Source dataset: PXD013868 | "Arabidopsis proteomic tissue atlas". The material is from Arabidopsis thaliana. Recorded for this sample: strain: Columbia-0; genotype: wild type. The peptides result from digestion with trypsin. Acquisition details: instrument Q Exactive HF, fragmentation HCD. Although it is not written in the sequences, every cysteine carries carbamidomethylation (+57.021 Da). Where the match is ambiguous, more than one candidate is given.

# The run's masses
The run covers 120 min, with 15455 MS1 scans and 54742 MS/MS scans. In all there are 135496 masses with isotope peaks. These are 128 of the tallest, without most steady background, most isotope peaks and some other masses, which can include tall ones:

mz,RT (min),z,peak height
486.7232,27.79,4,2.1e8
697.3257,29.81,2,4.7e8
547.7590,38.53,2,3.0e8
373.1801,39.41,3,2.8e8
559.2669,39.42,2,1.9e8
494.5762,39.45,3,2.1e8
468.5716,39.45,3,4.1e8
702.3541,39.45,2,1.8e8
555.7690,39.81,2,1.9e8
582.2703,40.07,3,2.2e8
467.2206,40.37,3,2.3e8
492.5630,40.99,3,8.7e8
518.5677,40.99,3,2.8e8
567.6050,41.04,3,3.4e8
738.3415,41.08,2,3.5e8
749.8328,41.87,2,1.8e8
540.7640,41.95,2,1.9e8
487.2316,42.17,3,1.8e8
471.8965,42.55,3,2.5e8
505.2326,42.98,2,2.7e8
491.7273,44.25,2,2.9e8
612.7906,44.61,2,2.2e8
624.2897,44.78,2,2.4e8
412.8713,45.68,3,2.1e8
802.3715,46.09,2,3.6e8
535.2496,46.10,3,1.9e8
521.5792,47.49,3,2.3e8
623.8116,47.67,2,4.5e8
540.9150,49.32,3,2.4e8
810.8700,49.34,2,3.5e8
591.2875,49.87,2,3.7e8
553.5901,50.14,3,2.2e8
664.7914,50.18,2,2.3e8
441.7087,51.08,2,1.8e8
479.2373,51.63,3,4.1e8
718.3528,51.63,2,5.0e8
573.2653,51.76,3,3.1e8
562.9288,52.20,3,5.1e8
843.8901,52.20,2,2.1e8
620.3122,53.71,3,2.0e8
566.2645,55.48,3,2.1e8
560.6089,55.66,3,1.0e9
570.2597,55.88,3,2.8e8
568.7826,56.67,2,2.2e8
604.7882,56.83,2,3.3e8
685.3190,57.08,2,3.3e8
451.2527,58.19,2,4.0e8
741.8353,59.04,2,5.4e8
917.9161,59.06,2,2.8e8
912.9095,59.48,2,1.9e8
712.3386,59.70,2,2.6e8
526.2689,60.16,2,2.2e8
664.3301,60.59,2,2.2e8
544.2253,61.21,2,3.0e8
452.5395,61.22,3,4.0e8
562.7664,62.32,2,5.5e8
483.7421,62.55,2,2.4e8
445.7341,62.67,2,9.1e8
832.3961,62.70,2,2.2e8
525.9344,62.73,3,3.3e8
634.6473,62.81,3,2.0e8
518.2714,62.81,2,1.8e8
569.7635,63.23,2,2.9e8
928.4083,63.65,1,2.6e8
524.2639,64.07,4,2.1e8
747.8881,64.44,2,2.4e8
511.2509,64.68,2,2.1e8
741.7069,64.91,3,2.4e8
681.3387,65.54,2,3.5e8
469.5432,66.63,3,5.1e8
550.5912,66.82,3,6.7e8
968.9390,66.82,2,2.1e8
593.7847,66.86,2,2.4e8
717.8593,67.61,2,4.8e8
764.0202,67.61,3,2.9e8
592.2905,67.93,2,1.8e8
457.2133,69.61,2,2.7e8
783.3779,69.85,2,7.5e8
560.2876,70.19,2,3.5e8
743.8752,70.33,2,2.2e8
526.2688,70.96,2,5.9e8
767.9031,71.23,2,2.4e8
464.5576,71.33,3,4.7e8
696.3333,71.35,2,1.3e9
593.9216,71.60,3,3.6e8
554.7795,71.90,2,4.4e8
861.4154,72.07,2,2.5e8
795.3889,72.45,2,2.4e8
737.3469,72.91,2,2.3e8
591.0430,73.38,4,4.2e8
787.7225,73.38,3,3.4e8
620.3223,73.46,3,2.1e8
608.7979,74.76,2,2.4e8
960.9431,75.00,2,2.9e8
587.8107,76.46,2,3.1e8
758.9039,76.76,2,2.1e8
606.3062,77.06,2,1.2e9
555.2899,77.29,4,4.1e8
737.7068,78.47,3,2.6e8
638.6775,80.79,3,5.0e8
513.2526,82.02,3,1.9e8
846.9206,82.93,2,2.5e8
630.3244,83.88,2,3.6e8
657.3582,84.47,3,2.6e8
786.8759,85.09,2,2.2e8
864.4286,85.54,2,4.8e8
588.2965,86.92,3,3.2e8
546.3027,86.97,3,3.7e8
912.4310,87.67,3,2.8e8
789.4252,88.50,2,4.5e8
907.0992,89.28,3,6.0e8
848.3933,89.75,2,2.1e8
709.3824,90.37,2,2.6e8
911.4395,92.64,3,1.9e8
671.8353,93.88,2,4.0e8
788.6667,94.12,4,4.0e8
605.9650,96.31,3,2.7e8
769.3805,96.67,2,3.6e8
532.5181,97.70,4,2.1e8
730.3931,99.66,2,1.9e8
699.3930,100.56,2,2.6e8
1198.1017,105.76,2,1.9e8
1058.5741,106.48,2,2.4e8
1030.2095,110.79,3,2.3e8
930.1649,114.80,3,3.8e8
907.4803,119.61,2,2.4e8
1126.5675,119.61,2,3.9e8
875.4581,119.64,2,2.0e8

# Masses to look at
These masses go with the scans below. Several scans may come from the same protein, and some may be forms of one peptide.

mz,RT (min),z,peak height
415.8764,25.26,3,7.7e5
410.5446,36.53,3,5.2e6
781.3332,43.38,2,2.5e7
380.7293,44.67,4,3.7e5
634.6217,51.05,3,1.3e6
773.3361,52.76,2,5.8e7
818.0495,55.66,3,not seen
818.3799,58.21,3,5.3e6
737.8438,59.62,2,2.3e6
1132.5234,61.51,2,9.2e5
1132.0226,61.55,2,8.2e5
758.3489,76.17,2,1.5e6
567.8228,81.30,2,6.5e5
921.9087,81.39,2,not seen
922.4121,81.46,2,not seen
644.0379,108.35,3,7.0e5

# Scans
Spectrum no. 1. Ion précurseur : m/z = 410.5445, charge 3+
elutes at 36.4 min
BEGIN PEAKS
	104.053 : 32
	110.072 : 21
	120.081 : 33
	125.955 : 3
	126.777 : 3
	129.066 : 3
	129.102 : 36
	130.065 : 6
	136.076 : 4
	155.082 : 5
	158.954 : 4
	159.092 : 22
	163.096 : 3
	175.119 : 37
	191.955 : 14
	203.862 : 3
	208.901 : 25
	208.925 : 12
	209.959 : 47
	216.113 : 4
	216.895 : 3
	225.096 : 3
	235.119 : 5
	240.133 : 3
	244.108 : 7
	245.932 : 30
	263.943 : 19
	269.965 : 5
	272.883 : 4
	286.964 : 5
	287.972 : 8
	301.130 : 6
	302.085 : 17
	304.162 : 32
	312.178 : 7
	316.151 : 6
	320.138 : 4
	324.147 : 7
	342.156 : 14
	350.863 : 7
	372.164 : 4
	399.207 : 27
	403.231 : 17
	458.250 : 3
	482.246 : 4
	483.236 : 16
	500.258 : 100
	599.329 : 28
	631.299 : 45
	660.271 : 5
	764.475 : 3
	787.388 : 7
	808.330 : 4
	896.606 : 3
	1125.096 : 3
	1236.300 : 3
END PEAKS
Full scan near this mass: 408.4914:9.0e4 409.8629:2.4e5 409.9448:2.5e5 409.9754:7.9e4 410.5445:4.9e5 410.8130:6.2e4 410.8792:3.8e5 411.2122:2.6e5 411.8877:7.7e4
Explained peaks: 500.26 b5 | 631.30 y5 | 175.12 y1 | 104.05 imm M | 599.33 b6 | 399.21 y3 | 159.09 imm W | 110.07 imm H | 483.24 b5-NH3 | 312.18 y2 | 244.11 int GW | 787.39 y7 | 316.15 y5++ | 301.13 int GWG | 482.25 b5-H2O | 372.16 int AGWG | 216.11 int GW-CO | 240.13 b3-NH3 | 225.10 int SH | 129.07 int AG
Best hit: KAGWGVMTSHR
Posterior probability: 99%
Could also be: none close

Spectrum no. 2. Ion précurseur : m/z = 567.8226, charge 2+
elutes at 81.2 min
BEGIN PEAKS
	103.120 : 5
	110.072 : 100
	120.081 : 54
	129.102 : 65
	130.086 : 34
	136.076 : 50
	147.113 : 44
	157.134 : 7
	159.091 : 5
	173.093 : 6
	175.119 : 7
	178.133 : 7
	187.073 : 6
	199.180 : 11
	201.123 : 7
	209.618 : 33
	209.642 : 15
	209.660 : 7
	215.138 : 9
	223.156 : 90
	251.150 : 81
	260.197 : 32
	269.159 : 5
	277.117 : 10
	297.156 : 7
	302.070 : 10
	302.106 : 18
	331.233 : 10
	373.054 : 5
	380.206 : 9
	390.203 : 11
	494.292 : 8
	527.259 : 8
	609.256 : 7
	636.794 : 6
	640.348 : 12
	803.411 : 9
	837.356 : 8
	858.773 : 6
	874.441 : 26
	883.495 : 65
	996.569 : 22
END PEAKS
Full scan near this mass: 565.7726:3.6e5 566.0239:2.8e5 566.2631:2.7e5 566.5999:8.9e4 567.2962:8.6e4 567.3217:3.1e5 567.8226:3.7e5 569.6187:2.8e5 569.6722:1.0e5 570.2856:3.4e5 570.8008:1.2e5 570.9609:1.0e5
Explained peaks: 110.07 imm H | 223.16 a2 | 251.15 b2 | 883.50 y7 | 129.10 y1-H2O | 120.08 imm F | 136.08 imm Y | 147.11 y1 | 130.09 y1-NH3 | 260.20 y2 | 874.44 b7 | 996.57 y8 | 640.35 b5 | 390.20 int LFE | 277.12 int FE | 331.23 y3 | 380.21 b3-H2O | 803.41 b6 | 527.26 b4 | 494.29 y4
Best hit: HLFELYALK picked at isotope +1
Posterior probability: 99%
Could also be: none close

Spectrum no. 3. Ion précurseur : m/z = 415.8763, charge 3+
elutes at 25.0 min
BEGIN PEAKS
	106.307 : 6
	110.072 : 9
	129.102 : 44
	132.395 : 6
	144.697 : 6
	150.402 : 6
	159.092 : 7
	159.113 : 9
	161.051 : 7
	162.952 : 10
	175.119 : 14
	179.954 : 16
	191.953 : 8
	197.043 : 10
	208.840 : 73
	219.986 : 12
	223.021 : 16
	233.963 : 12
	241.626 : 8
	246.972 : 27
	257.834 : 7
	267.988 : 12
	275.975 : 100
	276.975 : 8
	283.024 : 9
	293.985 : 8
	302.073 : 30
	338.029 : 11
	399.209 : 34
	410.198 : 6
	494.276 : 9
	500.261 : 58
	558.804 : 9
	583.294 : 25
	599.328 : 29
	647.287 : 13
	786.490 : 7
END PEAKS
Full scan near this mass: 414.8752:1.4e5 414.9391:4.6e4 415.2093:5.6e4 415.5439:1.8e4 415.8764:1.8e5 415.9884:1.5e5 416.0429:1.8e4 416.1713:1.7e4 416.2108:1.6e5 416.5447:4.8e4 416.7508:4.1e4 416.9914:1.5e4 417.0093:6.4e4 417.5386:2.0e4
Relative to scan 1, this peptide measures about 16.00 Da heavier. The peaks in common include that scan's b5, b6, y1 and y3. Moved by the same mass: that scan's y5 to 647.29.
Explained peaks: 500.26 b5 | 399.21 y3 | 599.33 b6 | 583.29 y5-CH4SO | 175.12 y1 | 647.29 y5 | 110.07 imm H | 241.63 b5-H2O++ | 159.09 imm W | 410.20 precursor-NH3+++
Best hit: KAGWGVM[Oxidation]TSHR
Posterior probability: 90%
Could also be: none close

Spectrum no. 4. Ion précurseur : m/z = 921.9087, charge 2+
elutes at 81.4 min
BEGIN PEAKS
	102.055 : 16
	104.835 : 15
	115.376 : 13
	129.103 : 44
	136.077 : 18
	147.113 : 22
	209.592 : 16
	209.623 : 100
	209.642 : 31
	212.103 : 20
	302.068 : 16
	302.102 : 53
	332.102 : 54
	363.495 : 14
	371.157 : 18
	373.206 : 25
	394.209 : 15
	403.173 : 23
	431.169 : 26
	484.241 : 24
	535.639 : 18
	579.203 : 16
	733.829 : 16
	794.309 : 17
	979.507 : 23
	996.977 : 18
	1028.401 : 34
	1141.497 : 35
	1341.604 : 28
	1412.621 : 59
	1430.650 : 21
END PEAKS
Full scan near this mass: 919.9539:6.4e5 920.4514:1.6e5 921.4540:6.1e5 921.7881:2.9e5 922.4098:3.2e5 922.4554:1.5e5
Explained peaks: 1412.62 y12 | 332.10 b3 | 1141.50 y9 | 1028.40 y8 | 1341.60 y11 | 431.17 b4 | 403.17 a4 | 794.31 y6 | 102.06 imm E
Best hit: CGNVASILSFNDNM[Oxidation]ER
Posterior probability: 90%
Could also be: none close

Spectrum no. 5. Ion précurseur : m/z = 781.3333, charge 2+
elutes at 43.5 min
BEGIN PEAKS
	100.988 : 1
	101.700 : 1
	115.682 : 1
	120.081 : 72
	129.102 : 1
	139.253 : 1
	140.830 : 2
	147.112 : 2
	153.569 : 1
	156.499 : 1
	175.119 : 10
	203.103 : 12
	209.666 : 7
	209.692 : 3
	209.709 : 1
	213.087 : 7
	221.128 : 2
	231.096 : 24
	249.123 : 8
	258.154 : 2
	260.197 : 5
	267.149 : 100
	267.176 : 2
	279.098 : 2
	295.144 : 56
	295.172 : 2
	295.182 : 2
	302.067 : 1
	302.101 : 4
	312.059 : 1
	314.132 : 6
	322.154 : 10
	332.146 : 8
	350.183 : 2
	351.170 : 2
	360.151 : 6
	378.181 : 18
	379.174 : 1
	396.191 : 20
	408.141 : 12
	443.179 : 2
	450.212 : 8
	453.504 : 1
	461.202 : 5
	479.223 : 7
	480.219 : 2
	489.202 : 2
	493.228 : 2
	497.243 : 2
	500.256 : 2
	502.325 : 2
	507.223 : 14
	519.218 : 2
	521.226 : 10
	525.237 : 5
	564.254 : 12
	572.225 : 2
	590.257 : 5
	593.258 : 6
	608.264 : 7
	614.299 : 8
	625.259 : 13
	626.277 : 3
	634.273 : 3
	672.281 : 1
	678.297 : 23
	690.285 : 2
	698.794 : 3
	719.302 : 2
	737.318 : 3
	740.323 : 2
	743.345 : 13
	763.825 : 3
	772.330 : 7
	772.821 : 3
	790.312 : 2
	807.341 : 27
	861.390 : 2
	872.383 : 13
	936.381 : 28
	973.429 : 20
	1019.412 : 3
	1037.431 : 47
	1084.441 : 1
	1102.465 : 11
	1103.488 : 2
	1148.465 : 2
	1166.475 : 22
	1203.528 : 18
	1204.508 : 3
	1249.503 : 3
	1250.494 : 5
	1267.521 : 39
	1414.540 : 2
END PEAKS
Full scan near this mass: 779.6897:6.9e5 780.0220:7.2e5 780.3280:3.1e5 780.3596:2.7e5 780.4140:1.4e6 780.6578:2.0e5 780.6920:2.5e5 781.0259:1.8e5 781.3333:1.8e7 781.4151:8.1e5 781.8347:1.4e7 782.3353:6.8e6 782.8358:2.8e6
Explained peaks: 267.15 a2 | 120.08 imm F | 295.14 b2 | 1037.43 y8 | 1267.52 y10 | 936.38 y7 | 807.34 y6 | 231.10 int TE | 678.30 y5 | 1166.48 y9 | 396.19 b3 | 973.43 y8-CH4SO | 378.18 b3-H2O | 1203.53 y10-CH4SO | 507.22 b4-H2O | 743.35 y6-CH4SO | 872.38 y7-CH4SO | 625.26 y10-H2O++ | 203.10 int TE-CO | 564.25 y4 | 175.12 y1 | 322.15 y2 | 614.30 y5-CH4SO | 450.21 y3 | 332.15 int TET | 249.12 int FT | 213.09 int TE-H2O | 772.33 precursor-H2O++ | 314.13 int TET-H2O | 1250.49 y10-NH3 | 525.24 b4 | 698.79 y11-H2O++ | 1019.41 y8-H2O | 1249.50 y10-H2O | 737.32 b6-H2O | 772.82 precursor-NH3++ | 626.28 b5 | 1148.47 y9-H2O | 519.22 y8++ | 221.13 int FT-CO | 258.15 y2-CH4SO | 790.31 y6-NH3 | 500.26 y4-CH4SO
Best hit: FFTETEENNQM[Oxidation]R
Posterior probability: 99%
Could also be: none close

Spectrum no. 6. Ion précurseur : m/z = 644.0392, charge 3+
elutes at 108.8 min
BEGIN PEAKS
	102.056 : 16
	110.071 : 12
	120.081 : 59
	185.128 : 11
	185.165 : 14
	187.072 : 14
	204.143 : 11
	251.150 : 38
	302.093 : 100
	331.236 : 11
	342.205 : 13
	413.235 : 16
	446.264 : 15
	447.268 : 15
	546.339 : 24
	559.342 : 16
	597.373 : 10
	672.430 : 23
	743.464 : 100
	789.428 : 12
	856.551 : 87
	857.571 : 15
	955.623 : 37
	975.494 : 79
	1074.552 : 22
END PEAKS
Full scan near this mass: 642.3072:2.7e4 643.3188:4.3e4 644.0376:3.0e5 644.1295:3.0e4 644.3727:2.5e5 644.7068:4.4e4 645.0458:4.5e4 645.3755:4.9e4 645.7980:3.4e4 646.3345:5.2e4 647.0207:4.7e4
Explained peaks: 743.46 y7 | 856.55 y8 | 975.49 b9 | 251.15 b2 | 955.62 y9 | 546.34 b5 | 672.43 y6 | 1074.55 b10 | 102.06 imm E | 559.34 y5 | 447.27 b4 | 446.26 y4 | 187.07 int GE | 342.21 int EVI | 110.07 imm H | 789.43 b7 | 185.13 int IA | 331.24 y3
Best hit: HLPVVENGEVIALLDIAK
Posterior probability: 99%
Could also be: none close

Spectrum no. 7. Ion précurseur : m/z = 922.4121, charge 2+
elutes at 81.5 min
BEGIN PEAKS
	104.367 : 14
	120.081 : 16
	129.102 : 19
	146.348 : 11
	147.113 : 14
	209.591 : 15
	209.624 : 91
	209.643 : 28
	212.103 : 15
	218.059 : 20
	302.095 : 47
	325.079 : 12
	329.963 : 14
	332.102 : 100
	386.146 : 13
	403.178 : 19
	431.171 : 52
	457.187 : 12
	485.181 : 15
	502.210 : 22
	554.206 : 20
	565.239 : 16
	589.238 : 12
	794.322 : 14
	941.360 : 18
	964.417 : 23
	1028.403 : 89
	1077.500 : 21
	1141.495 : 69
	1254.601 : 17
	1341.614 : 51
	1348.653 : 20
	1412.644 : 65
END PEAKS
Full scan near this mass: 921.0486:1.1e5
Explained peaks: 332.10 b3 | 1028.40 y8 | 1141.50 y9 | 1412.64 y12 | 431.17 b4 | 1341.61 y11 | 964.42 y8-CH4SO | 502.21 b5 | 1077.50 y9-CH4SO | 218.06 b2 | 1348.65 y12-CH4SO | 403.18 a4 | 565.24 y4 | 120.08 imm F | 485.18 b5-NH3 | 794.32 y6 | 589.24 b6
Best hit: CGNVASILSFNDNM[Oxidation]ER picked at isotope +1
Posterior probability: 99%
Could also be: none close

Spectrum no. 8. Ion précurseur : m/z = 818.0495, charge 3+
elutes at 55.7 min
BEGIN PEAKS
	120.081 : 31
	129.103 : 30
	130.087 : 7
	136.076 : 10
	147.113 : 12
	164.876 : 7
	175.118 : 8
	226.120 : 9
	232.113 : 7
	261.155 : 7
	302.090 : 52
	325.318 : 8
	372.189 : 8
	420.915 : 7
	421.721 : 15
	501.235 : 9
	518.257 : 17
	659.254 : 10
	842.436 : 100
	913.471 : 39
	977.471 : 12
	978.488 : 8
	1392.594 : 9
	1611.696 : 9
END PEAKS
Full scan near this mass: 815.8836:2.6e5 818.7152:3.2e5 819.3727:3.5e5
Explained peaks: 842.44 y7 | 913.47 y8 | 120.08 imm F | 129.10 y1-H2O | 518.26 y4 | 421.72 y7++ | 147.11 y1 | 977.47 b9 | 136.08 imm Y | 501.24 y4-NH3 | 1392.59 b14 | 372.19 y3-H2O | 130.09 y1-NH3 | 261.16 y2
Best hit: KYGQDATNVGDEGGFAPNIQENK
Posterior probability: 90%
Could also be: none close

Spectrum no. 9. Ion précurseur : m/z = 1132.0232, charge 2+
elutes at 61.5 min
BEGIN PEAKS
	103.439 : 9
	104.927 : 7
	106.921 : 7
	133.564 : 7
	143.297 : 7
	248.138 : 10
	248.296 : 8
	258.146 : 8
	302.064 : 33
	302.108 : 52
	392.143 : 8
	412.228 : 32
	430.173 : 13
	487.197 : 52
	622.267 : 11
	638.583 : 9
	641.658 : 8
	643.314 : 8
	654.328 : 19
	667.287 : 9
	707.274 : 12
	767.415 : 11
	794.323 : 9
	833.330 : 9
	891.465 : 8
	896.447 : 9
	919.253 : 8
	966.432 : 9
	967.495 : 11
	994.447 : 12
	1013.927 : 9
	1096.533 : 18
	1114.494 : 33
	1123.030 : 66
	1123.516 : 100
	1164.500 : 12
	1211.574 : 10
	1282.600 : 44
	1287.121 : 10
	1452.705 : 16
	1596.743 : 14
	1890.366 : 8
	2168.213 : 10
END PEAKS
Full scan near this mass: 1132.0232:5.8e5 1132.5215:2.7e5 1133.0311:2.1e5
Explained peaks: 1123.52 precursor-NH3++ | 1123.03 precursor-H2O++ | 487.20 b6-NH3 | 1282.60 y11 | 412.23 y3 | 654.33 y5 | 1096.53 y9 | 1452.71 y13 | 1596.74 y15 | 430.17 b5-NH3 | 707.27 b8-NH3 | 994.45 y20++ | 967.50 y8 | 767.42 y6 | 248.14 a2 | 1211.57 y10 | 896.45 y7 | 667.29 b7 | 258.15 y2-NH3
Best hit: QFGGGGYGSGLADEAELNQHQK
Posterior probability: 99%
Could also be: none close

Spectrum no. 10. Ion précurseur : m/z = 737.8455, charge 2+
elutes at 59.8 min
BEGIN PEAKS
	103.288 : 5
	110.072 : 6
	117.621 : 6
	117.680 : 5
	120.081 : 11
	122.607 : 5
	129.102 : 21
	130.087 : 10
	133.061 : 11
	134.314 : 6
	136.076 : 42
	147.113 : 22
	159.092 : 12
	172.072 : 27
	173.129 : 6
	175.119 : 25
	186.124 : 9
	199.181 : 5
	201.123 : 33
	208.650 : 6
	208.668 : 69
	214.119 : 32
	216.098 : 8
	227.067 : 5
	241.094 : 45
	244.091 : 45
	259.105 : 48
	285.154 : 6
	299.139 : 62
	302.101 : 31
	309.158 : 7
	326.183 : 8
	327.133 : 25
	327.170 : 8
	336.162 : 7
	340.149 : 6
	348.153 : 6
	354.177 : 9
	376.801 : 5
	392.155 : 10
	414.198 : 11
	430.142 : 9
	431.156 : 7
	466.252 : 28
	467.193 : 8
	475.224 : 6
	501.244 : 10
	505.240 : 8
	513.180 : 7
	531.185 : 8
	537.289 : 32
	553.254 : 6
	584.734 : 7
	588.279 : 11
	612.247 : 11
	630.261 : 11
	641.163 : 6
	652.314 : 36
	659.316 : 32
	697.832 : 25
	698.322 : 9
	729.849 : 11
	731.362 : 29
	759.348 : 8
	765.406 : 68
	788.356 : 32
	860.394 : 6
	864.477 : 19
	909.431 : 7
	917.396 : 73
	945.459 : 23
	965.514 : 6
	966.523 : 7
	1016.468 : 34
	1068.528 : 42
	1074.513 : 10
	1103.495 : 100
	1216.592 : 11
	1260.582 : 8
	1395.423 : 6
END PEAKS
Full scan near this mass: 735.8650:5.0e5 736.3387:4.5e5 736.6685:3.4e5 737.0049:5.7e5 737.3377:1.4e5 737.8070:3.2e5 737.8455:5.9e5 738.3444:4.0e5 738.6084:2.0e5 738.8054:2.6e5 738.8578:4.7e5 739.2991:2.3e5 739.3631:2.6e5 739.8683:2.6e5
Explained peaks: 1103.50 y9 | 917.40 y7 | 259.11 b3 | 241.09 b3-H2O | 136.08 imm Y | 652.31 y11++ | 1016.47 y8 | 659.32 y5 | 788.36 y6 | 172.07 b2 | 175.12 y1 | 1216.59 y10 | 588.28 y4 | 501.24 y3 | 354.18 b4-H2O
Best hit: GNSLSVEEASYYR
Posterior probability: 99%
Could also be: none close

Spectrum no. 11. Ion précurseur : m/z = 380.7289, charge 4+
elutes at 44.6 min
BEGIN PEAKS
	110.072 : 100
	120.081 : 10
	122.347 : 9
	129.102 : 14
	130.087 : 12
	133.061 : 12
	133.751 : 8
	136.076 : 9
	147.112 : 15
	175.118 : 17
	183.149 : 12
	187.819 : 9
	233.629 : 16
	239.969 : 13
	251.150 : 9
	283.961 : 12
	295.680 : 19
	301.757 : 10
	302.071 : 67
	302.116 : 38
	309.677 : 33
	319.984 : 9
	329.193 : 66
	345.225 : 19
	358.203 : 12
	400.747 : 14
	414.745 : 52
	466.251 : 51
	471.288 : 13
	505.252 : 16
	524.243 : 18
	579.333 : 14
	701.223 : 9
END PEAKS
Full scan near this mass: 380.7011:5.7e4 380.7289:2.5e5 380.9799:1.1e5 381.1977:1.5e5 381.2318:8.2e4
Explained peaks: 110.07 imm H | 329.19 y3 | 414.75 b7++ | 466.25 y4 | 309.68 b5++ | 175.12 y1 | 233.63 y4++ | 579.33 y5 | 471.29 b8++ | 358.20 b6++ | 251.15 int LH
Best hit: HRVPQPLILHGPR
Posterior probability: 99%
Could also be: none close

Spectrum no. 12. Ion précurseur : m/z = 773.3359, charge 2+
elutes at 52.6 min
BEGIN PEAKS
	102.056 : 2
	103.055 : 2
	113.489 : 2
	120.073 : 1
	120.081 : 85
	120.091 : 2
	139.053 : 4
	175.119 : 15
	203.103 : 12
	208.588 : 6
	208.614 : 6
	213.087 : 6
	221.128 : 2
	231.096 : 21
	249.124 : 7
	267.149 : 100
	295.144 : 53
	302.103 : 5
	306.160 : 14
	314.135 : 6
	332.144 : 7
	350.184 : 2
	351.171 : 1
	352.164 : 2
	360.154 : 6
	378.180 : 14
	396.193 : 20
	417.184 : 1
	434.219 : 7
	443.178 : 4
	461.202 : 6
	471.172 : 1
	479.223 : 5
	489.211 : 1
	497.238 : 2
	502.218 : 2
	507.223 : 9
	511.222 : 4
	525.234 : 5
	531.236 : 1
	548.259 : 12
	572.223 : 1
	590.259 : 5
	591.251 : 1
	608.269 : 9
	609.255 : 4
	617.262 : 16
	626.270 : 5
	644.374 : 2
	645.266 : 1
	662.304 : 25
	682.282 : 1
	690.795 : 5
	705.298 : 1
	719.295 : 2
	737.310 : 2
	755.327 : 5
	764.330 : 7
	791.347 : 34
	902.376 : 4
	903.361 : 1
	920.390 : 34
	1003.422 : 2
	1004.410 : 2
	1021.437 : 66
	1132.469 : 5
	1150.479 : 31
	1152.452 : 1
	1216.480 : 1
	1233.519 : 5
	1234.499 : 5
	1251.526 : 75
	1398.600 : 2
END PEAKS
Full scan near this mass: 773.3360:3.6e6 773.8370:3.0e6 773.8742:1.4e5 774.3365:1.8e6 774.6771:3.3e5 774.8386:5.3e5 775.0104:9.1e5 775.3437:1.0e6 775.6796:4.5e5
Relative to scan 5, the neutral mass is about 15.99 Da lighter. Shared peaks include that scan's b2, b3, b4 and y1. Shifted by that mass: that scan's y2 to 306.16, y3 to 434.22, y4 to 548.26, y5 to 662.30, y6 to 791.35.
Explained peaks: 267.15 a2 | 120.08 imm F | 1251.53 y10 | 1021.44 y8 | 295.14 b2 | 791.35 y6 | 920.39 y7 | 1150.48 y9 | 662.30 y5 | 231.10 int TE | 396.19 b3 | 617.26 y10-H2O++ | 175.12 y1 | 378.18 b3-H2O | 306.16 y2 | 203.10 int TE-CO | 548.26 y4 | 507.22 b4-H2O | 608.27 b5-H2O | 434.22 y3 | 764.33 precursor-H2O++ | 332.14 int TET | 249.12 int FT | 314.14 int TET-H2O | 213.09 int TE-H2O | 690.80 y11-H2O++ | 1132.47 y9-H2O | 1233.52 y10-H2O | 525.23 b4 | 755.33 b6 | 1234.50 y10-NH3 | 511.22 y8++ | 902.38 y7-H2O | 221.13 int FT-CO | 497.24 a4 | 1398.60 y11 | 1003.42 y8-H2O | 502.22 y8-H2O++ | 737.31 b6-H2O | 1004.41 y8-NH3 | 102.06 imm E | 531.24 y4-NH3 | 903.36 y7-NH3
Best hit: FFTETEENNQMR
Posterior probability: 99%
Could also be: none close

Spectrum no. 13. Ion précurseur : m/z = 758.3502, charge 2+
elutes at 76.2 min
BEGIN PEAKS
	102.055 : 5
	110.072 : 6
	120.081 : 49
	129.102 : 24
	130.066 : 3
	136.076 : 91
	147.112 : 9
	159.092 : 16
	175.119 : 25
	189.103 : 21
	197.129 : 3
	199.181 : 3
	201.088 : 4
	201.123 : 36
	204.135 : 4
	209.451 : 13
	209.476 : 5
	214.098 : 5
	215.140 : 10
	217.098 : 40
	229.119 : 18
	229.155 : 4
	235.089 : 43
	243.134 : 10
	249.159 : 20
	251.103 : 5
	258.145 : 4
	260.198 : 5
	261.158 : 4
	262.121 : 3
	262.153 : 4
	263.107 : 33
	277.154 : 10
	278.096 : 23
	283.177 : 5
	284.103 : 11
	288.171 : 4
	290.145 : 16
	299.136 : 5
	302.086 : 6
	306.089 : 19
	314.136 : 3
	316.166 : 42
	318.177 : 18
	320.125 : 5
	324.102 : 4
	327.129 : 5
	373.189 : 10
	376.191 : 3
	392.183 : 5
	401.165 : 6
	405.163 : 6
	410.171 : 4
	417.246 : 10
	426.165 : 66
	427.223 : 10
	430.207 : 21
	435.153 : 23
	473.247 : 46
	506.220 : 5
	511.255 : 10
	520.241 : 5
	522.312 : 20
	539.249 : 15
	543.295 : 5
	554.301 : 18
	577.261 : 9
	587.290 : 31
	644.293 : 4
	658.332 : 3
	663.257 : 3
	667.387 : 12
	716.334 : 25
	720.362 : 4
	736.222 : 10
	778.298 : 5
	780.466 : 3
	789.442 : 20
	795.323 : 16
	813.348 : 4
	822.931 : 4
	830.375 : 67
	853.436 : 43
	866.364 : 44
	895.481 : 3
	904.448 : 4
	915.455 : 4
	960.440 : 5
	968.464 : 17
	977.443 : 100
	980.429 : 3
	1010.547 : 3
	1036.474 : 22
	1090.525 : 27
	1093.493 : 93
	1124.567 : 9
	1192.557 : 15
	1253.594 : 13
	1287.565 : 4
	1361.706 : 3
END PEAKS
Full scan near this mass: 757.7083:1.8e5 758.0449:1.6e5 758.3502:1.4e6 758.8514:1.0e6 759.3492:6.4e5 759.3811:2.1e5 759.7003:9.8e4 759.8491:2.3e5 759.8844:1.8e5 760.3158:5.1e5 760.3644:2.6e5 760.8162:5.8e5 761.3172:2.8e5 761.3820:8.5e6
Explained peaks: 977.44 y8 | 136.08 imm Y | 830.38 y7 | 426.17 b3 | 120.08 imm F | 473.25 y4 | 587.29 y5 | 1090.53 y9 | 175.12 y1 | 716.33 y6 | 539.25 b4 | 1253.59 y10 | 511.26 a4 | 299.14 int PNS | 392.18 int DYL | 102.06 imm E | 813.35 y7-NH3 | 262.15 y2 | 376.19 y3
Best hit: FDYLFNENPNSR
Posterior probability: 99%
Could also be: none close

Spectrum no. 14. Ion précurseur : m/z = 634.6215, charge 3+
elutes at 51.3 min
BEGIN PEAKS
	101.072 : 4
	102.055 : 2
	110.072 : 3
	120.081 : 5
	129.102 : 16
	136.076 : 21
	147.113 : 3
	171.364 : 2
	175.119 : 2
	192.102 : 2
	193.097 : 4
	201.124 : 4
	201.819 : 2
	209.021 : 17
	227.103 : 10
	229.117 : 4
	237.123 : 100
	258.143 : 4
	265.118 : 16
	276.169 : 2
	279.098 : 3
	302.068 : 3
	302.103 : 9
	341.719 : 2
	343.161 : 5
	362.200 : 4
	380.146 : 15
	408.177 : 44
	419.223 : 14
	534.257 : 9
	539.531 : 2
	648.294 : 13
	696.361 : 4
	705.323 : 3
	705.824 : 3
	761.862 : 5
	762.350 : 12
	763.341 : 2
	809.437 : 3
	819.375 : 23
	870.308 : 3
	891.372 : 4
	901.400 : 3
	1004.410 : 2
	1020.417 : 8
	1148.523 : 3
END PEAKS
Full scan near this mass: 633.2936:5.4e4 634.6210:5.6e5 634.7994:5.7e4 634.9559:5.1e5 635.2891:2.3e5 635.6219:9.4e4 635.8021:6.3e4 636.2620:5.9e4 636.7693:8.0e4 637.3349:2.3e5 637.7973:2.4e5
Explained peaks: 237.12 a2 | 819.38 y14++ | 136.08 imm Y | 129.10 y1-H2O | 265.12 b2 | 380.15 b3 | 419.22 y4 | 648.29 y6 | 762.35 y7 | 534.26 y5 | 1020.42 y9 | 343.16 int DLN | 120.08 imm F | 761.86 y13++ | 201.12 int DL-CO | 258.14 y2-NH3 | 229.12 int DL | 362.20 y3 | 101.07 imm Q | 891.37 y8 | 1148.52 y10 | 705.82 y12++ isotope | 279.10 int YD | 147.11 y1 | 705.32 y12++ | 276.17 int FK | 102.06 imm E
Best hit: TYDLNFKEENNN[Deamidated]GSQK
Posterior probability: 98%
Could also be: none close

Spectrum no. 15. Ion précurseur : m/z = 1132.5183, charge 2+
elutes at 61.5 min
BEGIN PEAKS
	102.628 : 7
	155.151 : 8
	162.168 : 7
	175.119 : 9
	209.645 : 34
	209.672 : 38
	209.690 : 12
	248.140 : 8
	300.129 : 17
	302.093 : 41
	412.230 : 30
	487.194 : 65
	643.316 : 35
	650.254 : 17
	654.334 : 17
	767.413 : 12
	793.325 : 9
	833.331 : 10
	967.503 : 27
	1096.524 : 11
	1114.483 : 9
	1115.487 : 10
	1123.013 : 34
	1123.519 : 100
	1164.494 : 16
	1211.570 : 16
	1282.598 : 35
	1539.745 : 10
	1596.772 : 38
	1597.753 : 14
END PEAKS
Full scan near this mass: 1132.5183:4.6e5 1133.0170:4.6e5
Explained peaks: 1123.52 precursor-NH3++ | 487.19 b6-NH3 | 1596.77 y15 | 1282.60 y11 | 1123.01 precursor-H2O++ | 412.23 y3 | 967.50 y8 | 654.33 y5 | 650.25 b7-NH3 | 1211.57 y10 | 767.41 y6 | 1096.52 y9 | 1539.75 y14 | 793.33 b9-H2O | 248.14 a2
Best hit: QFGGGGYGSGLADEAELNQHQK picked at isotope +1
Posterior probability: 75%
Could also be: Q[Deamidated]FGGGGYGSGLADEAELNQHQK [15%]

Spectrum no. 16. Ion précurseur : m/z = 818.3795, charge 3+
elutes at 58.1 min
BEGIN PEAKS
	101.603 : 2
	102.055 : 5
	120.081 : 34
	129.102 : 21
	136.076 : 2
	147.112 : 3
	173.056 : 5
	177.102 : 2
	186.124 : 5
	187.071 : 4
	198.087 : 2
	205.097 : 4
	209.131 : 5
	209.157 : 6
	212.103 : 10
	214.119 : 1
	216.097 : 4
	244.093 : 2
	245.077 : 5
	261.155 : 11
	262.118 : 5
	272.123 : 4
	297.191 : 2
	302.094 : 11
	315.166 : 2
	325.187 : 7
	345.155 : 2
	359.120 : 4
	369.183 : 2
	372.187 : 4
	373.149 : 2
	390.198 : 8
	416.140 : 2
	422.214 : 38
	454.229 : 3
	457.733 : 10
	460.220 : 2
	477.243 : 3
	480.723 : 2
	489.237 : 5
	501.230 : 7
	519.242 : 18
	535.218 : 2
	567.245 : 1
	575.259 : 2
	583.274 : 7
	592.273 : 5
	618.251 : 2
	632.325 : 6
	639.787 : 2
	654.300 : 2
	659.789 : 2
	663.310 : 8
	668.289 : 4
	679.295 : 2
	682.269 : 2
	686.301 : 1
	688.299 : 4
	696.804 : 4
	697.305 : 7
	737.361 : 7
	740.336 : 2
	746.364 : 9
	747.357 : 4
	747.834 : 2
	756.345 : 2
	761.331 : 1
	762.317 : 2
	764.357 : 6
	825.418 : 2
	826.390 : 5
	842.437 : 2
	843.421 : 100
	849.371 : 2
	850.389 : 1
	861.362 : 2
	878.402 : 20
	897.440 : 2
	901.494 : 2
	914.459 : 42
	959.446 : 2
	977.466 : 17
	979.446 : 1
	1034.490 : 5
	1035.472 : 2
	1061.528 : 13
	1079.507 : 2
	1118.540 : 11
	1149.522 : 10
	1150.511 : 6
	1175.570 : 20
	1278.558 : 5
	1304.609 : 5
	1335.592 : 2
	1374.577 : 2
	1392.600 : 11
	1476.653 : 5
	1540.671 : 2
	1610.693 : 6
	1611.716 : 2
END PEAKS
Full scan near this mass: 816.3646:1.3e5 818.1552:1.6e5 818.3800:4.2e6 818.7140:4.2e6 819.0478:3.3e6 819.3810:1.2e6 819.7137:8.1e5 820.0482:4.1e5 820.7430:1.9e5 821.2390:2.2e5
Relative to scan 8, this peptide measures about 0.99 Da heavier. Recurring here: that scan's b9, b14, y1 and y2. Moved by the same mass, divided by the ion's charge: that scan's y4 to 519.24, y7 to 843.42, y7++ to 422.21, y8 to 914.46.
Explained peaks: 843.42 y7 | 914.46 y8 | 422.21 y7++ | 120.08 imm F | 129.10 y1-H2O | 878.40 b8 | 1175.57 y11 | 519.24 y4 | 977.47 b9 | 1061.53 y9 | 1118.54 y10 | 261.16 y2 | 1392.60 b14 | 212.10 int PN | 457.73 y8++ | 1149.52 b11 | 746.36 y6 | 390.20 y3 | 663.31 b6 | 697.31 b14++ isotope | 501.23 y4-H2O | 325.19 int PNI | 583.27 int PNIQ[Deamidated]E | 764.36 b7 | 1610.69 b16 | 632.33 y5 | 173.06 int GD | 1304.61 y12 | 1034.49 b10 | 262.12 int GGF | 592.27 b5 | 245.08 int DE | 186.12 int NV-CO | 826.39 y7-NH3 | 1278.56 b12 | 102.06 imm E | 1476.65 y14 | 489.24 b9++ | 372.19 y3-H2O | 696.80 b14++ | 688.30 b14-NH3++ | 187.07 int DA | 205.10 int GF | 359.12 int GDEG | 216.10 int TN | 668.29 b13++ | 272.12 int VGD | 147.11 y1 | 477.24 b4 | 454.23 int PNIQ[Deamidated] | 136.08 imm Y | 177.10 int GF-CO | 825.42 y7-H2O | 244.09 int QD | 639.79 b12++ | 861.36 b8-NH3 | 315.17 int TNV | 198.09 int TN-H2O | 959.45 b9-H2O | 575.26 b11++ | 897.44 y8-NH3 | 480.72 b9-NH3++ | 1374.58 b14-H2O | 1335.59 b13 | 460.22 b4-NH3 | 761.33 b15-H2O++ | 214.12 int NV
Best hit: KYGQDATNVGDEGGFAPNIQ[Deamidated]ENK
Posterior probability: 99%
Could also be: none close

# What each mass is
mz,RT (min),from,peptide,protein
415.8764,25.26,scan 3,KAGWGVM[Oxidation]TSHR,ENO2
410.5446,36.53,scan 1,KAGWGVMTSHR,ENO2
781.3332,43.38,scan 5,FFTETEENNQM[Oxidation]R,FYPP1 (or a close relative)
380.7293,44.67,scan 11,HRVPQPLILHGPR,Embryo defective 1381 (A0A654EXT0)
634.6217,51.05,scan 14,TYDLNFKEENNN[Deamidated]GSQK,ENO2
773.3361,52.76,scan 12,FFTETEENNQMR,FYPP1 (or a close relative)
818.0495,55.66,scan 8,KYGQDATNVGDEGGFAPNIQENK,ENO2
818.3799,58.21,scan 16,KYGQDATNVGDEGGFAPNIQ[Deamidated]ENK,ENO2
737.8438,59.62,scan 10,GNSLSVEEASYYR,Embryo defective 1381 (A0A654EXT0)
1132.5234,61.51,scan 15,QFGGGGYGSGLADEAELNQHQK picked at isotope +1 (uncertain),SH3P2
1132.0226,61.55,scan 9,QFGGGGYGSGLADEAELNQHQK,SH3P2
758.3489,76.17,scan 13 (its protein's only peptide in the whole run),FDYLFNENPNSR,hypothetical protein (A0A178W456) (rests on one peptide)
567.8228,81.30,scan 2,HLFELYALK picked at isotope +1,Embryo defective 1381 (A0A654EXT0)
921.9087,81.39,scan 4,CGNVASILSFNDNM[Oxidation]ER,FYPP1 (or a close relative)
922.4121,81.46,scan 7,CGNVASILSFNDNM[Oxidation]ER picked at isotope +1,FYPP1 (or a close relative)
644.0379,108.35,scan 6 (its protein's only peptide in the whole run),HLPVVENGEVIALLDIAK,CBSCBSPB4 (or a close relative) (rests on one peptide)

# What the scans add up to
- Scans 1, 3, 8, 14 and 16: 3 peptides of Bifunctional enolase 2/transcriptional activator (ENO2, P25696). These scans cover residues 204-226, 262-277 and 371-381 of its 444 residues.
- Scans 2, 10 and 11: 3 peptides of Embryo defective 1381 (AN1_LOCUS9551, A0A654EXT0). These scans cover residues 25-37, 183-195 and 367-375 of its 581 residues.
- Scans 4, 5, 7 and 12: 2 peptides of Phytochrome-associated serine/threonine-protein phosphatase 1 (FYPP1, Q9SX52). These scans cover residues 263-278 and 282-293 of its 303 residues. Each could also come from a close relative.